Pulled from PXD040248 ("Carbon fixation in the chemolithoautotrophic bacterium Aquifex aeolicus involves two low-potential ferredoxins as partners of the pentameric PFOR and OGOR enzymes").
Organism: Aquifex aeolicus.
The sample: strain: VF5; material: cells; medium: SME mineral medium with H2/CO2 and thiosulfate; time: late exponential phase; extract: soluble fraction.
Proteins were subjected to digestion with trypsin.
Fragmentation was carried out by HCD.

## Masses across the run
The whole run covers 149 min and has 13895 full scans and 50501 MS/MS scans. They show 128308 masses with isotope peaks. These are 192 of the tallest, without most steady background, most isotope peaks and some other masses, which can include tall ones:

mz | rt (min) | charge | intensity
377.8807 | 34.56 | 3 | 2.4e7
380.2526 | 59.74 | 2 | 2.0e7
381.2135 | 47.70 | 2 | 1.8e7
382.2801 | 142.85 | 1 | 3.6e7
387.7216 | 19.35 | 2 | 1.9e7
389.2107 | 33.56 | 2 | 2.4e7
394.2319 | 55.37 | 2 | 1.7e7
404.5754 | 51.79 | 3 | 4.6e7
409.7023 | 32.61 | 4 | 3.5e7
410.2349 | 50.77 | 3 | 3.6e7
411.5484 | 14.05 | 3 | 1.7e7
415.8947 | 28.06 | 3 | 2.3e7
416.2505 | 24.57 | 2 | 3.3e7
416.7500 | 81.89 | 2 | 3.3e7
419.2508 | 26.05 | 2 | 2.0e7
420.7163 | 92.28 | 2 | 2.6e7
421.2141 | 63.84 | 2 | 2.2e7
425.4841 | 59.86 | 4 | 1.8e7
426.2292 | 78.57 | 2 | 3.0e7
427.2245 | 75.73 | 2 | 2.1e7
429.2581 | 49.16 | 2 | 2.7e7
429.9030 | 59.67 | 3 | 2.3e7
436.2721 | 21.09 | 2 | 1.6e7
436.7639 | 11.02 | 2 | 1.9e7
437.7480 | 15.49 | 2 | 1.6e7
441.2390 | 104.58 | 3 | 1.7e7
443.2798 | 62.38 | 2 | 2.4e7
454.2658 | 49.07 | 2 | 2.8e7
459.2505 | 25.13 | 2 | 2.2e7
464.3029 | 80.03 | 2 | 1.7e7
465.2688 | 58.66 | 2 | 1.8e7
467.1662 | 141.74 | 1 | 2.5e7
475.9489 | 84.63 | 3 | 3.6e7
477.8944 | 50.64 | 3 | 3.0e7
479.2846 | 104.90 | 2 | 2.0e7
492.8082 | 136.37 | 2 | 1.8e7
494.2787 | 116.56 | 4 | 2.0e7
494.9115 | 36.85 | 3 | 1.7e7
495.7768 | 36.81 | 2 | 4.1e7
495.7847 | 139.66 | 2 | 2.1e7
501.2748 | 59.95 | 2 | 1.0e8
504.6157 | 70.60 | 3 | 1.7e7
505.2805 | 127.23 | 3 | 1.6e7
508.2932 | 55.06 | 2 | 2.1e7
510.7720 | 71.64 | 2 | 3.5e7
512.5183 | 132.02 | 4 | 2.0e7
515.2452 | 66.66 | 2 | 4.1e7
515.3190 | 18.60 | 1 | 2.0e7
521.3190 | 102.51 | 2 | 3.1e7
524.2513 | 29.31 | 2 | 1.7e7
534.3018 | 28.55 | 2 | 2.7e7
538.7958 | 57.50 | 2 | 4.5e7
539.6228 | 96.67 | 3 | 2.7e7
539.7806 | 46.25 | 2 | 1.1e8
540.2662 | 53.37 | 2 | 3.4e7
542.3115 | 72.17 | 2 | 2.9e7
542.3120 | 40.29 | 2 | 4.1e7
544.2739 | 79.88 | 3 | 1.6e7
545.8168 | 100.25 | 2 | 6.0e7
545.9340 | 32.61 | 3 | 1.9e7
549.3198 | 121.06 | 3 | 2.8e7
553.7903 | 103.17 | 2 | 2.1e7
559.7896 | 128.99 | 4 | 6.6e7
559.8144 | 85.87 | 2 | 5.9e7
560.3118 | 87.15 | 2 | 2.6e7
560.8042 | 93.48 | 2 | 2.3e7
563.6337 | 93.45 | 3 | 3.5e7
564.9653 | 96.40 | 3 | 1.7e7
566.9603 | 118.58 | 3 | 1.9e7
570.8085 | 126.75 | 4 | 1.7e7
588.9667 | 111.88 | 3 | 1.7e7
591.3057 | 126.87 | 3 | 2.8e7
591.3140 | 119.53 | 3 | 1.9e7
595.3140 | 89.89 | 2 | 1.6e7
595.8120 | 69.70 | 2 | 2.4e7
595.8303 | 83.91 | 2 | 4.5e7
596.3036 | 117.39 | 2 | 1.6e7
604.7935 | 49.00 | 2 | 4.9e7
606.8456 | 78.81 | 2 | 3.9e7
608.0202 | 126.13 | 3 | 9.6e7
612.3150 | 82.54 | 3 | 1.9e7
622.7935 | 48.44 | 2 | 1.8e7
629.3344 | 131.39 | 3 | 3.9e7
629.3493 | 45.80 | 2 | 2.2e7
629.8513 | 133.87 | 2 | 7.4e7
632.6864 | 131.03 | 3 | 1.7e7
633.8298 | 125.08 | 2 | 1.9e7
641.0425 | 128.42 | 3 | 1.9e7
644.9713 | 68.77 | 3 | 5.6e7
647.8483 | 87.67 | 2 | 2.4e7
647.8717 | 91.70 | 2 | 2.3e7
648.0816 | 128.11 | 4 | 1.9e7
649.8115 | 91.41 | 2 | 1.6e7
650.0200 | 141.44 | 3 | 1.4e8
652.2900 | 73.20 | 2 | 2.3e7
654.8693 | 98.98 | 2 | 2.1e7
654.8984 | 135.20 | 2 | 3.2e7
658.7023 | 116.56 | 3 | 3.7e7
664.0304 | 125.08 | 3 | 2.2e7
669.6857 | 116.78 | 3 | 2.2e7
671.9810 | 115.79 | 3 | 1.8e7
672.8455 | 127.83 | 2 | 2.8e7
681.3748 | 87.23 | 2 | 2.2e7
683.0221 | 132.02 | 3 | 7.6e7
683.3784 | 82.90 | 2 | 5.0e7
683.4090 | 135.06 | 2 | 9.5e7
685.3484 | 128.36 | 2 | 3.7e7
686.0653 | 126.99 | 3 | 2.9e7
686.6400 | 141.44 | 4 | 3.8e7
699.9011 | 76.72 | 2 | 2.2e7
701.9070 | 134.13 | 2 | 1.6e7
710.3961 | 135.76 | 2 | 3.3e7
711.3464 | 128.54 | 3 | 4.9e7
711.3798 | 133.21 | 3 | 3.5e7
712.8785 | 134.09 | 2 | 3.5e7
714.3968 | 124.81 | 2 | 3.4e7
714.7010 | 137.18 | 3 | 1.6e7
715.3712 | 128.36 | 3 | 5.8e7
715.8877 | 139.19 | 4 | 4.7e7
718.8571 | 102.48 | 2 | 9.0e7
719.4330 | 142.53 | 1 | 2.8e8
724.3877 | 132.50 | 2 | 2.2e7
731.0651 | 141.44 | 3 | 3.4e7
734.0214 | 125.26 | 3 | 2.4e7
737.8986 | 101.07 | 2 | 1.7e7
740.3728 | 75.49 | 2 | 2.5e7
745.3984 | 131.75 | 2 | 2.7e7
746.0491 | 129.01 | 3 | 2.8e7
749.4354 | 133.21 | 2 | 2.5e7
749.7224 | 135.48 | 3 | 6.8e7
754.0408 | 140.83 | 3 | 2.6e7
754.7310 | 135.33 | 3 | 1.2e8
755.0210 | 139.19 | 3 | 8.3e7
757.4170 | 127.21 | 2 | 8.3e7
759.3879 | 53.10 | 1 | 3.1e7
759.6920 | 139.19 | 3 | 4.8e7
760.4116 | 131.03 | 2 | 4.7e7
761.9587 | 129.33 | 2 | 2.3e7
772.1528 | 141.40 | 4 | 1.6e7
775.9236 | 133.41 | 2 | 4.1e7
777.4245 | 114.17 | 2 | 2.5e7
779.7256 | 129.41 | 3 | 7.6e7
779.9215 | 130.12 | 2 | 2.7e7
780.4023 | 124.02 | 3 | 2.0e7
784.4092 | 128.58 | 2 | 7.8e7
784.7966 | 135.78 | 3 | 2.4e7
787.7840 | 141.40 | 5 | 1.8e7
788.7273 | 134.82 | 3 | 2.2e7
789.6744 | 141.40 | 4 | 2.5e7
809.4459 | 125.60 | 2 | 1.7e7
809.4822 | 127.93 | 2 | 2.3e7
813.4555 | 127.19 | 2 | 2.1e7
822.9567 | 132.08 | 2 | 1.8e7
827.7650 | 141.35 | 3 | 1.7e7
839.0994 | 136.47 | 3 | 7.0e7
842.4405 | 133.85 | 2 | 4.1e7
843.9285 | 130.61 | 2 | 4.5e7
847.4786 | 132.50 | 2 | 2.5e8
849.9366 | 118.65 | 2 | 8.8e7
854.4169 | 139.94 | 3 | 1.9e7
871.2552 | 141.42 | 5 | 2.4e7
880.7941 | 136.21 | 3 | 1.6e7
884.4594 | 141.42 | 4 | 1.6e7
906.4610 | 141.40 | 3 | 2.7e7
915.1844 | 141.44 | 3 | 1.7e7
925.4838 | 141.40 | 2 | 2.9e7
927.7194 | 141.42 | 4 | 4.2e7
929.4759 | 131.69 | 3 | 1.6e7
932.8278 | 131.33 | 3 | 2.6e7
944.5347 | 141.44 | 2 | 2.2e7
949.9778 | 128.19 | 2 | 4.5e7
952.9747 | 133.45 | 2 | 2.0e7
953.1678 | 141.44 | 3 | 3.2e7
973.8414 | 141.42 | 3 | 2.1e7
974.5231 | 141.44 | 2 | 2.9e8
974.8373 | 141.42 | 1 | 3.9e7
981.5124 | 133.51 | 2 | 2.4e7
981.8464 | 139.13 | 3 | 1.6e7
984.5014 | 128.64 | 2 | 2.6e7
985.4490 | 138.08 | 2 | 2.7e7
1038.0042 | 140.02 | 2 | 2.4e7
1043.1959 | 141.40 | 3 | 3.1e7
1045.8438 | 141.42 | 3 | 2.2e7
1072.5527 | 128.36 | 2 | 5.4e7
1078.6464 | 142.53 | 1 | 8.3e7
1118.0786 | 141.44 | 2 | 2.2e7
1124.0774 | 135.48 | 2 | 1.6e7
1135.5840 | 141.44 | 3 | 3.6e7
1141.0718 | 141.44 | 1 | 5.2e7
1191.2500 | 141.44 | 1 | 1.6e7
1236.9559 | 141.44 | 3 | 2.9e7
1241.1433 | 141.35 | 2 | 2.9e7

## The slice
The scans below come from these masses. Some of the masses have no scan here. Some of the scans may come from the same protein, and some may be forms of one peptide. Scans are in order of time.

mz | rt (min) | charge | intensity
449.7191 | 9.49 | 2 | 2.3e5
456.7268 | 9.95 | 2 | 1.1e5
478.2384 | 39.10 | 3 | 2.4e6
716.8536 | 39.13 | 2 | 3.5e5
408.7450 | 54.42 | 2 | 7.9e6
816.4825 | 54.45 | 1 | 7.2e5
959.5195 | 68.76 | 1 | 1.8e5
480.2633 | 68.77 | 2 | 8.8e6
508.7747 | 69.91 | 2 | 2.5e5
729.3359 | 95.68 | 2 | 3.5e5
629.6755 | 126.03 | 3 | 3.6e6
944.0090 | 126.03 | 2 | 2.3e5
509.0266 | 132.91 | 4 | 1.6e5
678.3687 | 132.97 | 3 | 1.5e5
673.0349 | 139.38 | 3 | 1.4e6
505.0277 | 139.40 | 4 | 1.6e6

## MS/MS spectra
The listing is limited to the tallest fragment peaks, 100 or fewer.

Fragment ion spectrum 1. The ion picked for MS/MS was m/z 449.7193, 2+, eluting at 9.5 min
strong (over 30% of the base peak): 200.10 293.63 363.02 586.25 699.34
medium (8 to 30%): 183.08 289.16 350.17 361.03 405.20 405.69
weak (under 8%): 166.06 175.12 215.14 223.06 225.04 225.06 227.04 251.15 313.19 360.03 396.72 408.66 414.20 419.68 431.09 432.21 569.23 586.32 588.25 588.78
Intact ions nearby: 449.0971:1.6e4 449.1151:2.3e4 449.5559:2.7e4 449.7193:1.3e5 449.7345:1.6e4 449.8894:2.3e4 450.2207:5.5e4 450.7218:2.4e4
Match: AQIHC[Carbamidomethyl]GGR 99%
From: Succinate--CoA ligase [ADP-forming] subunit beta (sucC, O67546)
Annotated peaks: {"175.12": "y1", "183.08": "b2-NH3", "200.10": "b2", "251.15": "int. IH", "289.16": "y3", "293.63": "y5++", "313.19": "b3", "350.17": "y6++", "405.69": "y7-NH3++", "414.20": "y7++", "569.23": "y5-NH3", "586.25": "y5", "699.34": "y6"}

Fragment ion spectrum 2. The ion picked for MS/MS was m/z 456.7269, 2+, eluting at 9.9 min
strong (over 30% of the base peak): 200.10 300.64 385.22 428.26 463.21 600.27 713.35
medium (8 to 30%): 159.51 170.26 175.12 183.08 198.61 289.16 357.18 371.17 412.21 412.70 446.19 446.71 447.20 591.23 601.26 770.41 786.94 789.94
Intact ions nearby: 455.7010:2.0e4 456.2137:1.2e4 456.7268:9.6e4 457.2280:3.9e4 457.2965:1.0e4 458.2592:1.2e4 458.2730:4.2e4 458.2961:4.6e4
Relative to scan 1, the neutral mass is about 14.02 Da heavier. Recurring here: scan 1's b2, y1 and y3. Shifted by that mass, divided by the ion's charge: scan 1's y5 to 600.27, y5++ to 300.64, y6 to 713.35, y6++ to 357.18.
Match: AQIHC[Propionamide]GGR 90%
From: Succinate--CoA ligase [ADP-forming] subunit beta (sucC, O67546)
Annotated peaks: {"175.12": "y1", "183.08": "b2-NH3", "200.10": "b2", "289.16": "y3", "300.64": "y5++", "357.18": "y6++", "412.70": "y7-NH3++", "463.21": "y4", "600.27": "y5", "713.35": "y6"}

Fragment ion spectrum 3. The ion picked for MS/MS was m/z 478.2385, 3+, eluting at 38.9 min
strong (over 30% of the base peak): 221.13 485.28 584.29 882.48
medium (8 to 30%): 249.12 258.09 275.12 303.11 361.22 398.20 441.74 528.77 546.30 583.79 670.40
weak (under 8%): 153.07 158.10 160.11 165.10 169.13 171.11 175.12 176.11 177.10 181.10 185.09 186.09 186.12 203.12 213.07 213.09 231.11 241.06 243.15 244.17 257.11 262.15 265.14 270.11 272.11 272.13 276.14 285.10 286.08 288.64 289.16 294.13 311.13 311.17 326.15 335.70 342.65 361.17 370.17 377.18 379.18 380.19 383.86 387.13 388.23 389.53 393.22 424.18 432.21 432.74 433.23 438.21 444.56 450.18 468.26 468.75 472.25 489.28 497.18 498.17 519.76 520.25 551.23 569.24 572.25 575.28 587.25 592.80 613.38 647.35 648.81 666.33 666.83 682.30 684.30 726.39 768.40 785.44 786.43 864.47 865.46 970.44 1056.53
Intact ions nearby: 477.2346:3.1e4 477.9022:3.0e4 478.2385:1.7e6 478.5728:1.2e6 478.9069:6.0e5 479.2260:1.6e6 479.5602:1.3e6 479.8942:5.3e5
Match: TFQC[Propionamide]PDGKPVNR 90%
From: Succinate--CoA ligase [ADP-forming] subunit beta (sucC, O67546)
Annotated peaks: {"175.12": "y1", "185.09": "int. PD-CO", "186.12": "int. GK", "213.09": "int. PD", "221.13": "a2", "231.11": "b2-H2O", "243.15": "y4++", "249.12": "b2", "270.11": "int. PDG", "272.11": "int. C[Propionamide]P", "272.13": "y2-NH3", "275.12": "int. QC[Propionamide]-CO", "276.14": "int. FQ", "289.16": "y2", "303.11": "int. QC[Propionamide]", "311.17": "int. PVN", "335.70": "y6++", "377.18": "b3", "387.13": "int. C[Propionamide]PD", "388.23": "y3", "393.22": "y7++", "398.20": "int. PDGK", "432.74": "y8-H2O++", "433.23": "y8-NH3++", "441.74": "y8++", "444.56": "y11+++", "450.18": "int. FQC[Propionamide]", "468.26": "y4-NH3", "485.28": "y4", "519.76": "y9-H2O++", "520.25": "y9-NH3++", "528.77": "y9++", "551.23": "b4", "583.79": "y10-H2O++", "584.29": "y10-NH3++", "592.80": "y10++", "613.38": "y5", "666.33": "y11++", "666.83": "y11++ 13C", "670.40": "y6", "768.40": "y7-NH3", "864.47": "y8-H2O", "865.46": "y8-NH3", "882.48": "y8", "1056.53": "y9"}

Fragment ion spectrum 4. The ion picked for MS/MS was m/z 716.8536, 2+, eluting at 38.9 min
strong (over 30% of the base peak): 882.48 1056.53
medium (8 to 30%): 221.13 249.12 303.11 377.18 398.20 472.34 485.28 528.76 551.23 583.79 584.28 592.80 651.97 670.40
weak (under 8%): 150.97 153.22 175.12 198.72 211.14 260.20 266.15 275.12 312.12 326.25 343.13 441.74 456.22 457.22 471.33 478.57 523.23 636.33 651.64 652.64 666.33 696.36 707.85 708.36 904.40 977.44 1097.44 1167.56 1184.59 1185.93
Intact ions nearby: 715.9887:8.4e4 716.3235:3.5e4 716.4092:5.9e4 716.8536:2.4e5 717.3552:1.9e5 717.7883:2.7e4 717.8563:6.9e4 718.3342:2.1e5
Same neutral mass as scan 3, at another charge and at about the same time. Shared peaks include scan 3's y4, y6, y8, y8++, y9, y9++, y10++ and y11++.
Match: TFQC[Propionamide]PDGKPVNR 90%
From: Succinate--CoA ligase [ADP-forming] subunit beta (sucC, O67546)
Annotated peaks: {"175.12": "y1", "221.13": "a2", "249.12": "b2", "275.12": "int. QC[Propionamide]-CO", "303.11": "int. QC[Propionamide]", "377.18": "b3", "398.20": "int. PDGK", "441.74": "y8++", "485.28": "y4", "523.23": "a4", "528.76": "y9++", "551.23": "b4", "583.79": "y10-H2O++", "584.28": "y10-NH3++", "592.80": "y10++", "666.33": "y11++", "670.40": "y6", "707.85": "precursor-H2O++", "882.48": "y8", "1056.53": "y9", "1167.56": "y10-NH3", "1184.59": "y10"}

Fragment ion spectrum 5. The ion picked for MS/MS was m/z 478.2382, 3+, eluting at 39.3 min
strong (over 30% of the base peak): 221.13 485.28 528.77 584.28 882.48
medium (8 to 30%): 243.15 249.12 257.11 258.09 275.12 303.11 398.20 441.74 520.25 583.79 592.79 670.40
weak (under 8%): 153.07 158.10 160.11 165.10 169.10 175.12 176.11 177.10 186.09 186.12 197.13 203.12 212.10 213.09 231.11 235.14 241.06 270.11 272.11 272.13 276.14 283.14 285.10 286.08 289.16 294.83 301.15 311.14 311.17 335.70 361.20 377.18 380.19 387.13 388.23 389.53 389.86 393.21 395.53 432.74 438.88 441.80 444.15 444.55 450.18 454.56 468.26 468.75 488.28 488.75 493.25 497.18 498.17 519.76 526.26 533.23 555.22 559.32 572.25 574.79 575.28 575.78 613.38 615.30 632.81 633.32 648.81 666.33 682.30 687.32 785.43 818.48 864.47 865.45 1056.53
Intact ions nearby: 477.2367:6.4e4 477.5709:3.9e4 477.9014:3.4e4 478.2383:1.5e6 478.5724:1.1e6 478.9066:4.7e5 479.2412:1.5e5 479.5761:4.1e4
Same neutral mass as scan 4, in a different charge state and at about the same time. Shared peaks include that scan's y4, y6, y8, y8++, y9, y9++, y10++ and y11++.
Match: TFQC[Propionamide]PDGKPVNR 90%
From: Succinate--CoA ligase [ADP-forming] subunit beta (sucC, O67546)
Annotated peaks: {"175.12": "y1", "186.12": "int. GK", "197.13": "int. PV", "213.09": "int. PD", "221.13": "a2", "231.11": "b2-H2O", "243.15": "y4++", "249.12": "b2", "270.11": "int. PDG", "272.11": "int. C[Propionamide]P", "272.13": "y2-NH3", "275.12": "int. QC[Propionamide]-CO", "276.14": "int. FQ", "289.16": "y2", "301.15": "int. DGK", "303.11": "int. QC[Propionamide]", "311.17": "int. PVN", "335.70": "y6++", "377.18": "b3", "387.13": "int. C[Propionamide]PD", "388.23": "y3", "393.21": "y7++", "395.53": "y10+++", "398.20": "int. PDGK", "432.74": "y8-H2O++", "441.74": "y8++", "444.15": "int. C[Propionamide]PDG", "444.55": "y11+++", "450.18": "int. FQC[Propionamide]", "485.28": "y4", "519.76": "y9-H2O++", "520.25": "y9-NH3++", "528.77": "y9++", "583.79": "y10-H2O++", "584.28": "y10-NH3++", "592.79": "y10++", "613.38": "y5", "666.33": "y11++", "670.40": "y6", "785.43": "y7", "864.47": "y8-H2O", "865.45": "y8-NH3", "882.48": "y8", "1056.53": "y9"}

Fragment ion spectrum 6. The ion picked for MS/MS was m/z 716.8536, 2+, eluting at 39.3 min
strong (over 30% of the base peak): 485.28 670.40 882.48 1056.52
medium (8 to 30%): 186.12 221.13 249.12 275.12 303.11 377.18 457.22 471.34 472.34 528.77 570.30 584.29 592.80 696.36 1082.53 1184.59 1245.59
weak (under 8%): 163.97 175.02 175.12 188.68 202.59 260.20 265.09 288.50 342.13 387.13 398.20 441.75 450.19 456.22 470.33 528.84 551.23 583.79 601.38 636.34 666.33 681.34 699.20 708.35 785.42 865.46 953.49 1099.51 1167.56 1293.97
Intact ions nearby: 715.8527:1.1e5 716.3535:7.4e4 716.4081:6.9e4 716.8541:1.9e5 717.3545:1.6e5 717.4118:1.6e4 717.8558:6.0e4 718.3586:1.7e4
Same precursor as scan 4 and at about the same time. Shared peaks include that scan's y6, y8, y8++, y9, y9++, y10, y10++ and y11++.
Match: TFQC[Propionamide]PDGKPVNR 90%
From: Succinate--CoA ligase [ADP-forming] subunit beta (sucC, O67546)
Annotated peaks: {"175.12": "y1", "186.12": "int. GK", "221.13": "a2", "249.12": "b2", "275.12": "int. QC[Propionamide]-CO", "303.11": "int. QC[Propionamide]", "377.18": "b3", "398.20": "int. PDGK", "441.75": "y8++", "485.28": "y4", "528.77": "y9++", "551.23": "b4", "583.79": "y10-H2O++", "584.29": "y10-NH3++", "592.80": "y10++", "666.33": "y11++", "670.40": "y6", "708.35": "precursor-NH3++", "785.42": "y7", "865.46": "y8-NH3", "882.48": "y8", "1056.52": "y9", "1167.56": "y10-NH3", "1184.59": "y10"}

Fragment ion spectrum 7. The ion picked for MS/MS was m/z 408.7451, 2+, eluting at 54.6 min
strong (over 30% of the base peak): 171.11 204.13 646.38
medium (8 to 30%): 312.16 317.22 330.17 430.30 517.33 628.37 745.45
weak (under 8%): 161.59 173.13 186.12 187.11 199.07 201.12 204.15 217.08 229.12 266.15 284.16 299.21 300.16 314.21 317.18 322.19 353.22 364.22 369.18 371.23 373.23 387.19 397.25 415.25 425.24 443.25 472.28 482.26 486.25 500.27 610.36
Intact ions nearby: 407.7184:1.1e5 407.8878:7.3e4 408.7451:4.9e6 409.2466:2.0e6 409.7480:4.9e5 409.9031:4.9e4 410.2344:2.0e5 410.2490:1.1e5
Match: AVESLLGK 99%
From: Succinate--CoA ligase [ADP-forming] subunit beta (sucC, O67546)
Annotated peaks: {"171.11": "b2", "173.13": "int. SL-CO", "186.12": "y2-H2O", "187.11": "y2-NH3", "199.07": "int. ES-H2O", "201.12": "int. SL", "204.13": "y2", "217.08": "int. ES", "229.12": "int. VE", "299.21": "y3-H2O", "300.16": "b3", "312.16": "int. ESL-H2O", "314.21": "int. SLL", "317.22": "y3", "330.17": "int. ESL", "364.22": "y7-H2O++", "369.18": "b4-H2O", "371.23": "int. SLLG", "373.23": "y7++", "387.19": "b4", "430.30": "y4", "443.25": "int. ESLL", "472.28": "a5", "482.26": "b5-H2O", "500.27": "b5", "517.33": "y5", "628.37": "y6-H2O", "646.38": "y6", "745.45": "y7"}

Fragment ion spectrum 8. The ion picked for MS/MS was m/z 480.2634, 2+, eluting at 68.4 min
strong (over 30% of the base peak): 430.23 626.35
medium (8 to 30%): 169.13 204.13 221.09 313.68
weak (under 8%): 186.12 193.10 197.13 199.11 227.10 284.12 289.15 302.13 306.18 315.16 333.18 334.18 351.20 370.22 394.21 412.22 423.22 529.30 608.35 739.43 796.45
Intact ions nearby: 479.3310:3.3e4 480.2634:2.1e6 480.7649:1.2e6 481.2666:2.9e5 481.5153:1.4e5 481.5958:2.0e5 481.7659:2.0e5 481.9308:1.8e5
Match: YGIPVPEGK 99%
From: Succinate--CoA ligase [ADP-forming] subunit beta (sucC, O67546)
Annotated peaks: {"169.13": "int. PV-CO", "186.12": "y2-H2O", "193.10": "a2", "197.13": "int. PV", "199.11": "int. PE-CO", "204.13": "y2", "221.09": "b2", "227.10": "int. PE", "284.12": "int. PEG", "306.18": "a3", "313.68": "y6++", "315.16": "y3-H2O", "333.18": "y3", "334.18": "b3", "370.22": "y7++", "412.22": "y4-H2O", "423.22": "int. PVPE", "430.23": "y4", "529.30": "y5", "626.35": "y6", "739.43": "y7", "796.45": "y8"}

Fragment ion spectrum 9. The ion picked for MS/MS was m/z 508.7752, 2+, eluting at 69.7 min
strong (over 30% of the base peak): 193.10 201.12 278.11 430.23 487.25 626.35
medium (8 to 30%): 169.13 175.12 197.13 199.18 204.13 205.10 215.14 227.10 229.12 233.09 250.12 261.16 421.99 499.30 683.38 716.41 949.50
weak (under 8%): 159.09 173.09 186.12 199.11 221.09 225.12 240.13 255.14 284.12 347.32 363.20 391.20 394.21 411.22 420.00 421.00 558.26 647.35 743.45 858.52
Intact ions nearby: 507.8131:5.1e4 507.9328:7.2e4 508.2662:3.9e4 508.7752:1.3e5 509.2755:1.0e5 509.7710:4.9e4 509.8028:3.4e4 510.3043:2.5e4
Against scan 8, this peptide measures about 57.02 Da heavier. Recurring here: scan 8's y2, y4 and y6. Shifted by that mass: scan 8's b2 to 278.11, b3 to 391.20.
Match: [Carbamidomethyl]-YGIPVPEGK 85%
From: Succinate--CoA ligase [ADP-forming] subunit beta (sucC, O67546)
Annotated peaks: {"169.13": "int. PV-CO", "186.12": "y2-H2O", "193.10": "a1", "197.13": "int. PV", "199.11": "int. PE-CO", "204.13": "y2", "221.09": "b1", "227.10": "int. PE", "250.12": "a2", "278.11": "b2", "284.12": "int. PEG", "363.20": "a3", "391.20": "b3", "430.23": "y4", "626.35": "y6"}

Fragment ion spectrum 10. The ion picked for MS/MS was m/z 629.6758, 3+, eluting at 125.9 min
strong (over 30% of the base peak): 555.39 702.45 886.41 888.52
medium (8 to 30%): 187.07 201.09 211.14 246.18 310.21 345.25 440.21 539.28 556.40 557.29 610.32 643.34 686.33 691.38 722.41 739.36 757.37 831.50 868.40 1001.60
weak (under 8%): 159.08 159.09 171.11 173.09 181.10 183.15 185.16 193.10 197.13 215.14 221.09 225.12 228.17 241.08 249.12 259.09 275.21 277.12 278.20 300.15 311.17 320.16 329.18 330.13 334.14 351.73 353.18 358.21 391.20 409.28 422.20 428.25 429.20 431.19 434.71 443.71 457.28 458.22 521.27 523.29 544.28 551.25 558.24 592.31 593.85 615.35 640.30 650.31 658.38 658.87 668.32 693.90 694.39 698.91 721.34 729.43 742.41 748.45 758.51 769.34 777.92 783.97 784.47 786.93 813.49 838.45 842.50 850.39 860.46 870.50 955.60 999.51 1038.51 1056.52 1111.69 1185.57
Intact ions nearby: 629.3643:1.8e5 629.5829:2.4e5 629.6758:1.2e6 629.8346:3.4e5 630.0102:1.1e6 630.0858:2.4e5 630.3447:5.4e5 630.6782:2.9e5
Match: EAKEVAEELGEFPLVVK 99%
From: Succinate--CoA ligase [ADP-forming] subunit beta (sucC, O67546)
Annotated peaks: {"159.08": "int. GE-CO", "171.11": "int. VA", "173.09": "a2", "183.15": "int. PL-CO", "187.07": "int. GE", "201.09": "b2", "211.14": "int. PL", "228.17": "y2-H2O", "241.08": "int. EE-H2O", "246.18": "y2", "249.12": "int. EF-CO", "259.09": "int. EE", "277.12": "int. EF", "278.20": "y5++", "300.15": "int. EVA", "310.21": "int. PLV", "311.17": "b3-H2O", "329.18": "b3", "330.13": "int. AEE", "334.14": "int. GEF", "345.25": "y3", "351.73": "y6++", "358.21": "int. FPL", "409.28": "int. PLVV", "428.25": "int. AKEV", "429.20": "int. EVAE", "431.19": "int. GEFP", "434.71": "b8-H2O++", "440.21": "b4-H2O", "443.71": "b8++", "457.28": "int. FPLV", "458.22": "b4", "539.28": "b5-H2O", "555.39": "y5", "557.29": "b5", "610.32": "b6-H2O", "702.45": "y6", "739.36": "b7-H2O", "757.37": "b7", "813.49": "y7-H2O", "831.50": "y7", "868.40": "b8-H2O", "886.41": "b8", "888.52": "y8", "999.51": "b9", "1001.60": "y9", "1038.51": "b10-H2O", "1056.52": "b10", "1185.57": "b11"}

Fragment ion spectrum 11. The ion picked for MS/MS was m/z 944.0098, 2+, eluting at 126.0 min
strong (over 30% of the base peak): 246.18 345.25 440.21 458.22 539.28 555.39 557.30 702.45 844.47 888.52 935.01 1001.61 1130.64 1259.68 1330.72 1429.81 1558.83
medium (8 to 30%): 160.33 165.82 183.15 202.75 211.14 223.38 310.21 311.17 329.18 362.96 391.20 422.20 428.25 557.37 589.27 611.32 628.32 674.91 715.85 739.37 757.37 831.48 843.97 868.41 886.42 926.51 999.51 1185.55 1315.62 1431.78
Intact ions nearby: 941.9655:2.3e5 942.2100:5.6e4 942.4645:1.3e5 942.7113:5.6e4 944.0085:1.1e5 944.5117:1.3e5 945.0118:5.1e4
The same neutral mass as scan 10, in a different charge state and at about the same time. Recurring here: that scan's b11, y2, y3, y5, y6, y7, y8 and y9.
Match: EAKEVAEELGEFPLVVK 99%
From: Succinate--CoA ligase [ADP-forming] subunit beta (sucC, O67546)
Annotated peaks: {"183.15": "int. PL-CO", "211.14": "int. PL", "246.18": "y2", "310.21": "int. PLV", "311.17": "b3-H2O", "329.18": "b3", "345.25": "y3", "428.25": "int. AKEV", "440.21": "b4-H2O", "458.22": "b4", "539.28": "b5-H2O", "555.39": "y5", "557.30": "b5", "628.32": "b6", "702.45": "y6", "739.37": "b7-H2O", "757.37": "b7", "831.48": "y7", "843.97": "y15++", "844.47": "y15++ 13C", "868.41": "b8-H2O", "886.42": "b8", "888.52": "y8", "935.01": "precursor-H2O++", "999.51": "b9", "1001.61": "y9", "1130.64": "y10", "1185.55": "b11", "1259.68": "y11", "1315.62": "b12-NH3", "1330.72": "y12", "1429.81": "y13", "1558.83": "y14"}

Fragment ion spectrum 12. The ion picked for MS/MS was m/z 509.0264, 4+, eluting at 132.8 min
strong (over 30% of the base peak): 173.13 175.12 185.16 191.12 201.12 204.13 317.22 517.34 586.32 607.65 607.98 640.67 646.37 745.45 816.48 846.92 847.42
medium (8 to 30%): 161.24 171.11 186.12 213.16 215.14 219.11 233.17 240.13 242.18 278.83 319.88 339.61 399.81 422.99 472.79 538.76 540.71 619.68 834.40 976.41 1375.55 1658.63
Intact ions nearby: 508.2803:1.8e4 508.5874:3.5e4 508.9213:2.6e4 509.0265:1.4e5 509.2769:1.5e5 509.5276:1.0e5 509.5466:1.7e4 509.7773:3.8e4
Relative to scan 7, this peptide measures about 1216.60 Da heavier. The peaks in common include that scan's y2, y3, y5, y6 and y7.
Match: IVKDM[Oxidation]DELEKAVESLLGK 99%
From: Succinate--CoA ligase [ADP-forming] subunit beta (sucC, O67546)
Annotated peaks: {"171.11": "int. AV", "173.13": "int. SL-CO", "185.16": "a2", "186.12": "y2-H2O", "201.12": "int. SL", "204.13": "y2", "213.16": "b2", "317.22": "y3", "472.79": "y9++", "517.34": "y5", "607.65": "y16+++", "607.98": "y16+++ 13C", "640.67": "y17+++", "646.37": "y6", "745.45": "y7", "816.48": "y8", "846.92": "y15++", "847.42": "y15++ 13C"}

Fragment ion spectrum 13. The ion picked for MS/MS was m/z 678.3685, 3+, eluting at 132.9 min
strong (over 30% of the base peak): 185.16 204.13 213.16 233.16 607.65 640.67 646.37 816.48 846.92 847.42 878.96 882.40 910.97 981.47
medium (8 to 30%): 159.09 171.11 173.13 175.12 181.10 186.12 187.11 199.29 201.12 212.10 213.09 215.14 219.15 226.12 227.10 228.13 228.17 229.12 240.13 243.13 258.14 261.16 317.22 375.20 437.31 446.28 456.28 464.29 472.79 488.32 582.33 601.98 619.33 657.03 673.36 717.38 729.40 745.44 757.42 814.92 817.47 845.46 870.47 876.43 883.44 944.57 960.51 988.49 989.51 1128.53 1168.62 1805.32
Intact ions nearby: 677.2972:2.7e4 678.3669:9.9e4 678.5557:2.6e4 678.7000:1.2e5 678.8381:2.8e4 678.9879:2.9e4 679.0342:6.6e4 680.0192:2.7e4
The same neutral mass as scan 12, at another charge and at about the same time. Recurring here: scan 12's y3, y6, y7, y8, y9++, y15++, y16+++ and y17+++.
Match: IVKDM[Oxidation]DELEKAVESLLGK 99%
From: Succinate--CoA ligase [ADP-forming] subunit beta (sucC, O67546)
Annotated peaks: {"185.16": "a2", "186.12": "y2-H2O", "187.11": "y2-NH3", "204.13": "y2", "213.16": "b2", "317.22": "y3", "456.28": "b4", "472.79": "y9++", "607.65": "y16+++", "640.67": "y17+++", "646.37": "y6", "657.03": "precursor-CH4SO+++", "745.44": "y7", "814.92": "y15-CH4SO++", "816.48": "y8", "846.92": "y15++", "847.42": "y15++ 13C", "910.97": "y16++", "944.57": "y9", "960.51": "y17++"}

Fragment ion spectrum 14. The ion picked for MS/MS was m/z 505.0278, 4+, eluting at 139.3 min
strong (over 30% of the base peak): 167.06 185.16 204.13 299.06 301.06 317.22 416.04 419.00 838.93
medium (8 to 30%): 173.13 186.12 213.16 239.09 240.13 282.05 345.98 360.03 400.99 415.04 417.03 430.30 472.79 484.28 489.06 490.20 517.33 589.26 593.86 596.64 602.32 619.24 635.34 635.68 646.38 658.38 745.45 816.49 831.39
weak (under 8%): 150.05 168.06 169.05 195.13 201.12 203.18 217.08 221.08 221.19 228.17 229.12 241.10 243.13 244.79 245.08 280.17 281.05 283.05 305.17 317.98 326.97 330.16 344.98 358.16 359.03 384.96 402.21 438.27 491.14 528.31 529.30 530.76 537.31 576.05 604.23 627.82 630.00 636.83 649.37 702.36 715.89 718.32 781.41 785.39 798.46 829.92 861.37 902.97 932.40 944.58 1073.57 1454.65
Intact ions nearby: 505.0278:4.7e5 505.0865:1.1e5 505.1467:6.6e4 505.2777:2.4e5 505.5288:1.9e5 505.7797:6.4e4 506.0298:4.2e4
Compared with scan 12, the neutral mass is about 15.99 Da lighter. The peaks in common include that scan's b2, y2, y3, y5, y6, y7, y8 and y9++. Shifted by that mass, divided by the ion's charge: scan 12's y15++ to 838.93, y16+++ to 602.32, y17+++ to 635.34.
Match: IVKDMDELEKAVESLLGK 99%
From: Succinate--CoA ligase [ADP-forming] subunit beta (sucC, O67546)
Annotated peaks: {"185.16": "a2", "186.12": "y2-H2O", "204.13": "y2", "213.16": "b2", "317.22": "y3", "330.16": "int. ESL", "358.16": "int. DEL", "430.30": "y4", "438.27": "b4-H2O", "472.79": "y9++", "490.20": "int. KDMD", "491.14": "int. DMDE", "517.33": "y5", "528.31": "y10-H2O++", "537.31": "y10++", "593.86": "y11++", "602.32": "y16+++", "627.82": "b11-H2O++", "635.34": "y17+++", "635.68": "y17+++ 13C", "636.83": "b11++", "646.38": "y6", "649.37": "y12-H2O++", "658.38": "y12++", "702.36": "b6", "715.89": "y13++", "745.45": "y7", "781.41": "y14++", "785.39": "b14-H2O++", "798.46": "y8-H2O", "816.49": "y8", "829.92": "y15-H2O++", "831.39": "b7", "838.93": "y15++", "902.97": "y16++", "944.58": "y9"}

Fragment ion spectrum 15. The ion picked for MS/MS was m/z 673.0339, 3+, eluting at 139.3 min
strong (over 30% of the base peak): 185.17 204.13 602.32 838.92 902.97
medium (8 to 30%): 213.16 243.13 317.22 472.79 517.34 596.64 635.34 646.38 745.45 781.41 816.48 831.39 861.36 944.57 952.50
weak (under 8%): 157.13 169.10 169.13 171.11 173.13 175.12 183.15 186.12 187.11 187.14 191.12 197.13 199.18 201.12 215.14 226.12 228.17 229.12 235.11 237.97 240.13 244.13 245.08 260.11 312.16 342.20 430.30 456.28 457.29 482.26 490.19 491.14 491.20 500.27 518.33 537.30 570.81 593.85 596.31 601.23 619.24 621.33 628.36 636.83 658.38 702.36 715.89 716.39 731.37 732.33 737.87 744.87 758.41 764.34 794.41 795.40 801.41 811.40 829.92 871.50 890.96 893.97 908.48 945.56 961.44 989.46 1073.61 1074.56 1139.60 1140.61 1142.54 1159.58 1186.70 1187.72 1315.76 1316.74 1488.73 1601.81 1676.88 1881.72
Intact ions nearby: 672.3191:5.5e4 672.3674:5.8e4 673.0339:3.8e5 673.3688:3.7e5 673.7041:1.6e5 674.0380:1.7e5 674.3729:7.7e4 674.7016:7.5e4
Same neutral mass as scan 14, at another charge and at about the same time. The peaks in common include scan 14's y11++, y12++, y13++, y14++, y15++, y16++, y16+++ and y17+++.
Match: IVKDMDELEKAVESLLGK 99%
From: Succinate--CoA ligase [ADP-forming] subunit beta (sucC, O67546)
Annotated peaks: {"171.11": "int. AV", "173.13": "int. SL-CO", "185.17": "a2", "186.12": "y2-H2O", "187.11": "y2-NH3", "201.12": "int. SL", "204.13": "y2", "213.16": "b2", "215.14": "int. EL-CO", "228.17": "int. VK", "229.12": "int. VE", "243.13": "int. EL", "244.13": "int. KD", "245.08": "int. DE", "317.22": "y3", "430.30": "y4", "456.28": "b4", "472.79": "y9++", "490.19": "int. KDMD", "491.14": "int. DMDE", "500.27": "int. ELEK", "517.34": "y5", "593.85": "y11++", "602.32": "y16+++", "628.36": "y6-H2O", "635.34": "y17+++", "636.83": "b11++", "646.38": "y6", "658.38": "y12++", "715.89": "y13++", "716.39": "y13++ 13C", "745.45": "y7", "781.41": "y14++", "794.41": "b14++", "816.48": "y8", "829.92": "y15-H2O++", "831.39": "b7", "838.92": "y15++", "893.97": "y16-H2O++", "902.97": "y16++", "944.57": "y9", "952.50": "y17++", "1073.61": "y10", "1186.70": "y11", "1315.76": "y12"}

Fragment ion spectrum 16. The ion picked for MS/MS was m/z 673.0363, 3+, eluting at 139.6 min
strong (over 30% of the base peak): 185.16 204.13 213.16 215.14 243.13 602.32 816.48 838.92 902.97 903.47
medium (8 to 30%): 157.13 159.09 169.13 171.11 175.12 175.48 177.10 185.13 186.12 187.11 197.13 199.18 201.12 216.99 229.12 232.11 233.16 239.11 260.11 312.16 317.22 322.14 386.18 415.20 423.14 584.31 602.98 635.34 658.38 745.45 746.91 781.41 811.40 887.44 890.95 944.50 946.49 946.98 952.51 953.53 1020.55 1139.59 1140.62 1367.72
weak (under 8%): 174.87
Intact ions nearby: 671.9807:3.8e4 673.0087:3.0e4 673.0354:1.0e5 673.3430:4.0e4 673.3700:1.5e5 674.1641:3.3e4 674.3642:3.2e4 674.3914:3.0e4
Same neutral mass as scan 14, at another charge and at about the same time. Recurring here: scan 14's y7, y8, y12++, y14++, y15++, y16++, y16+++ and y17+++.
Match: IVKDMDELEKAVESLLGK 99%
From: Succinate--CoA ligase [ADP-forming] subunit beta (sucC, O67546)
Annotated peaks: {"185.16": "a2", "186.12": "y2-H2O", "187.11": "y2-NH3", "204.13": "y2", "213.16": "b2", "317.22": "y3", "602.32": "y16+++", "635.34": "y17+++", "658.38": "y12++", "745.45": "y7", "781.41": "y14++", "816.48": "y8", "838.92": "y15++", "902.97": "y16++", "903.47": "y16++ 13C", "952.51": "y17++"}

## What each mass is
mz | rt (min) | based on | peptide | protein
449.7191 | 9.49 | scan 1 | AQIHC[Carbamidomethyl]GGR | sucC
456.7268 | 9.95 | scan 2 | AQIHC[Propionamide]GGR | sucC
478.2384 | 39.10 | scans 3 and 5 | TFQC[Propionamide]PDGKPVNR | sucC
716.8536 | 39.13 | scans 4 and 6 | TFQC[Propionamide]PDGKPVNR | sucC
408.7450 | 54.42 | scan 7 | AVESLLGK | sucC
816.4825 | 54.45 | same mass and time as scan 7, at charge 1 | AVESLLGK | sucC
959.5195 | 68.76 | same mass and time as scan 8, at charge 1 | YGIPVPEGK | sucC
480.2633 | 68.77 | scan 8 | YGIPVPEGK | sucC
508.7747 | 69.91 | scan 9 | [Carbamidomethyl]-YGIPVPEGK | sucC
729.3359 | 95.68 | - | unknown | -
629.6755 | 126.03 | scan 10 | EAKEVAEELGEFPLVVK | sucC
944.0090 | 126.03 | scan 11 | EAKEVAEELGEFPLVVK | sucC
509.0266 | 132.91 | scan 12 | IVKDM[Oxidation]DELEKAVESLLGK | sucC
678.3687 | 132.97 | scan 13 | IVKDM[Oxidation]DELEKAVESLLGK | sucC
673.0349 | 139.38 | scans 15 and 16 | IVKDMDELEKAVESLLGK | sucC
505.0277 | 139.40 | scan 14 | IVKDMDELEKAVESLLGK | sucC

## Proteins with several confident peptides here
- Scans 1, 2, 3, 4, 5, 6, 7, 8, 9, 10, 11, 12, 13, 14, 15 and 16: 6 peptides of Succinate--CoA ligase [ADP-forming] subunit beta (sucC, O67546). These scans cover residues 15-23, 30-54, 62-79 and 83-94 of its 385 residues.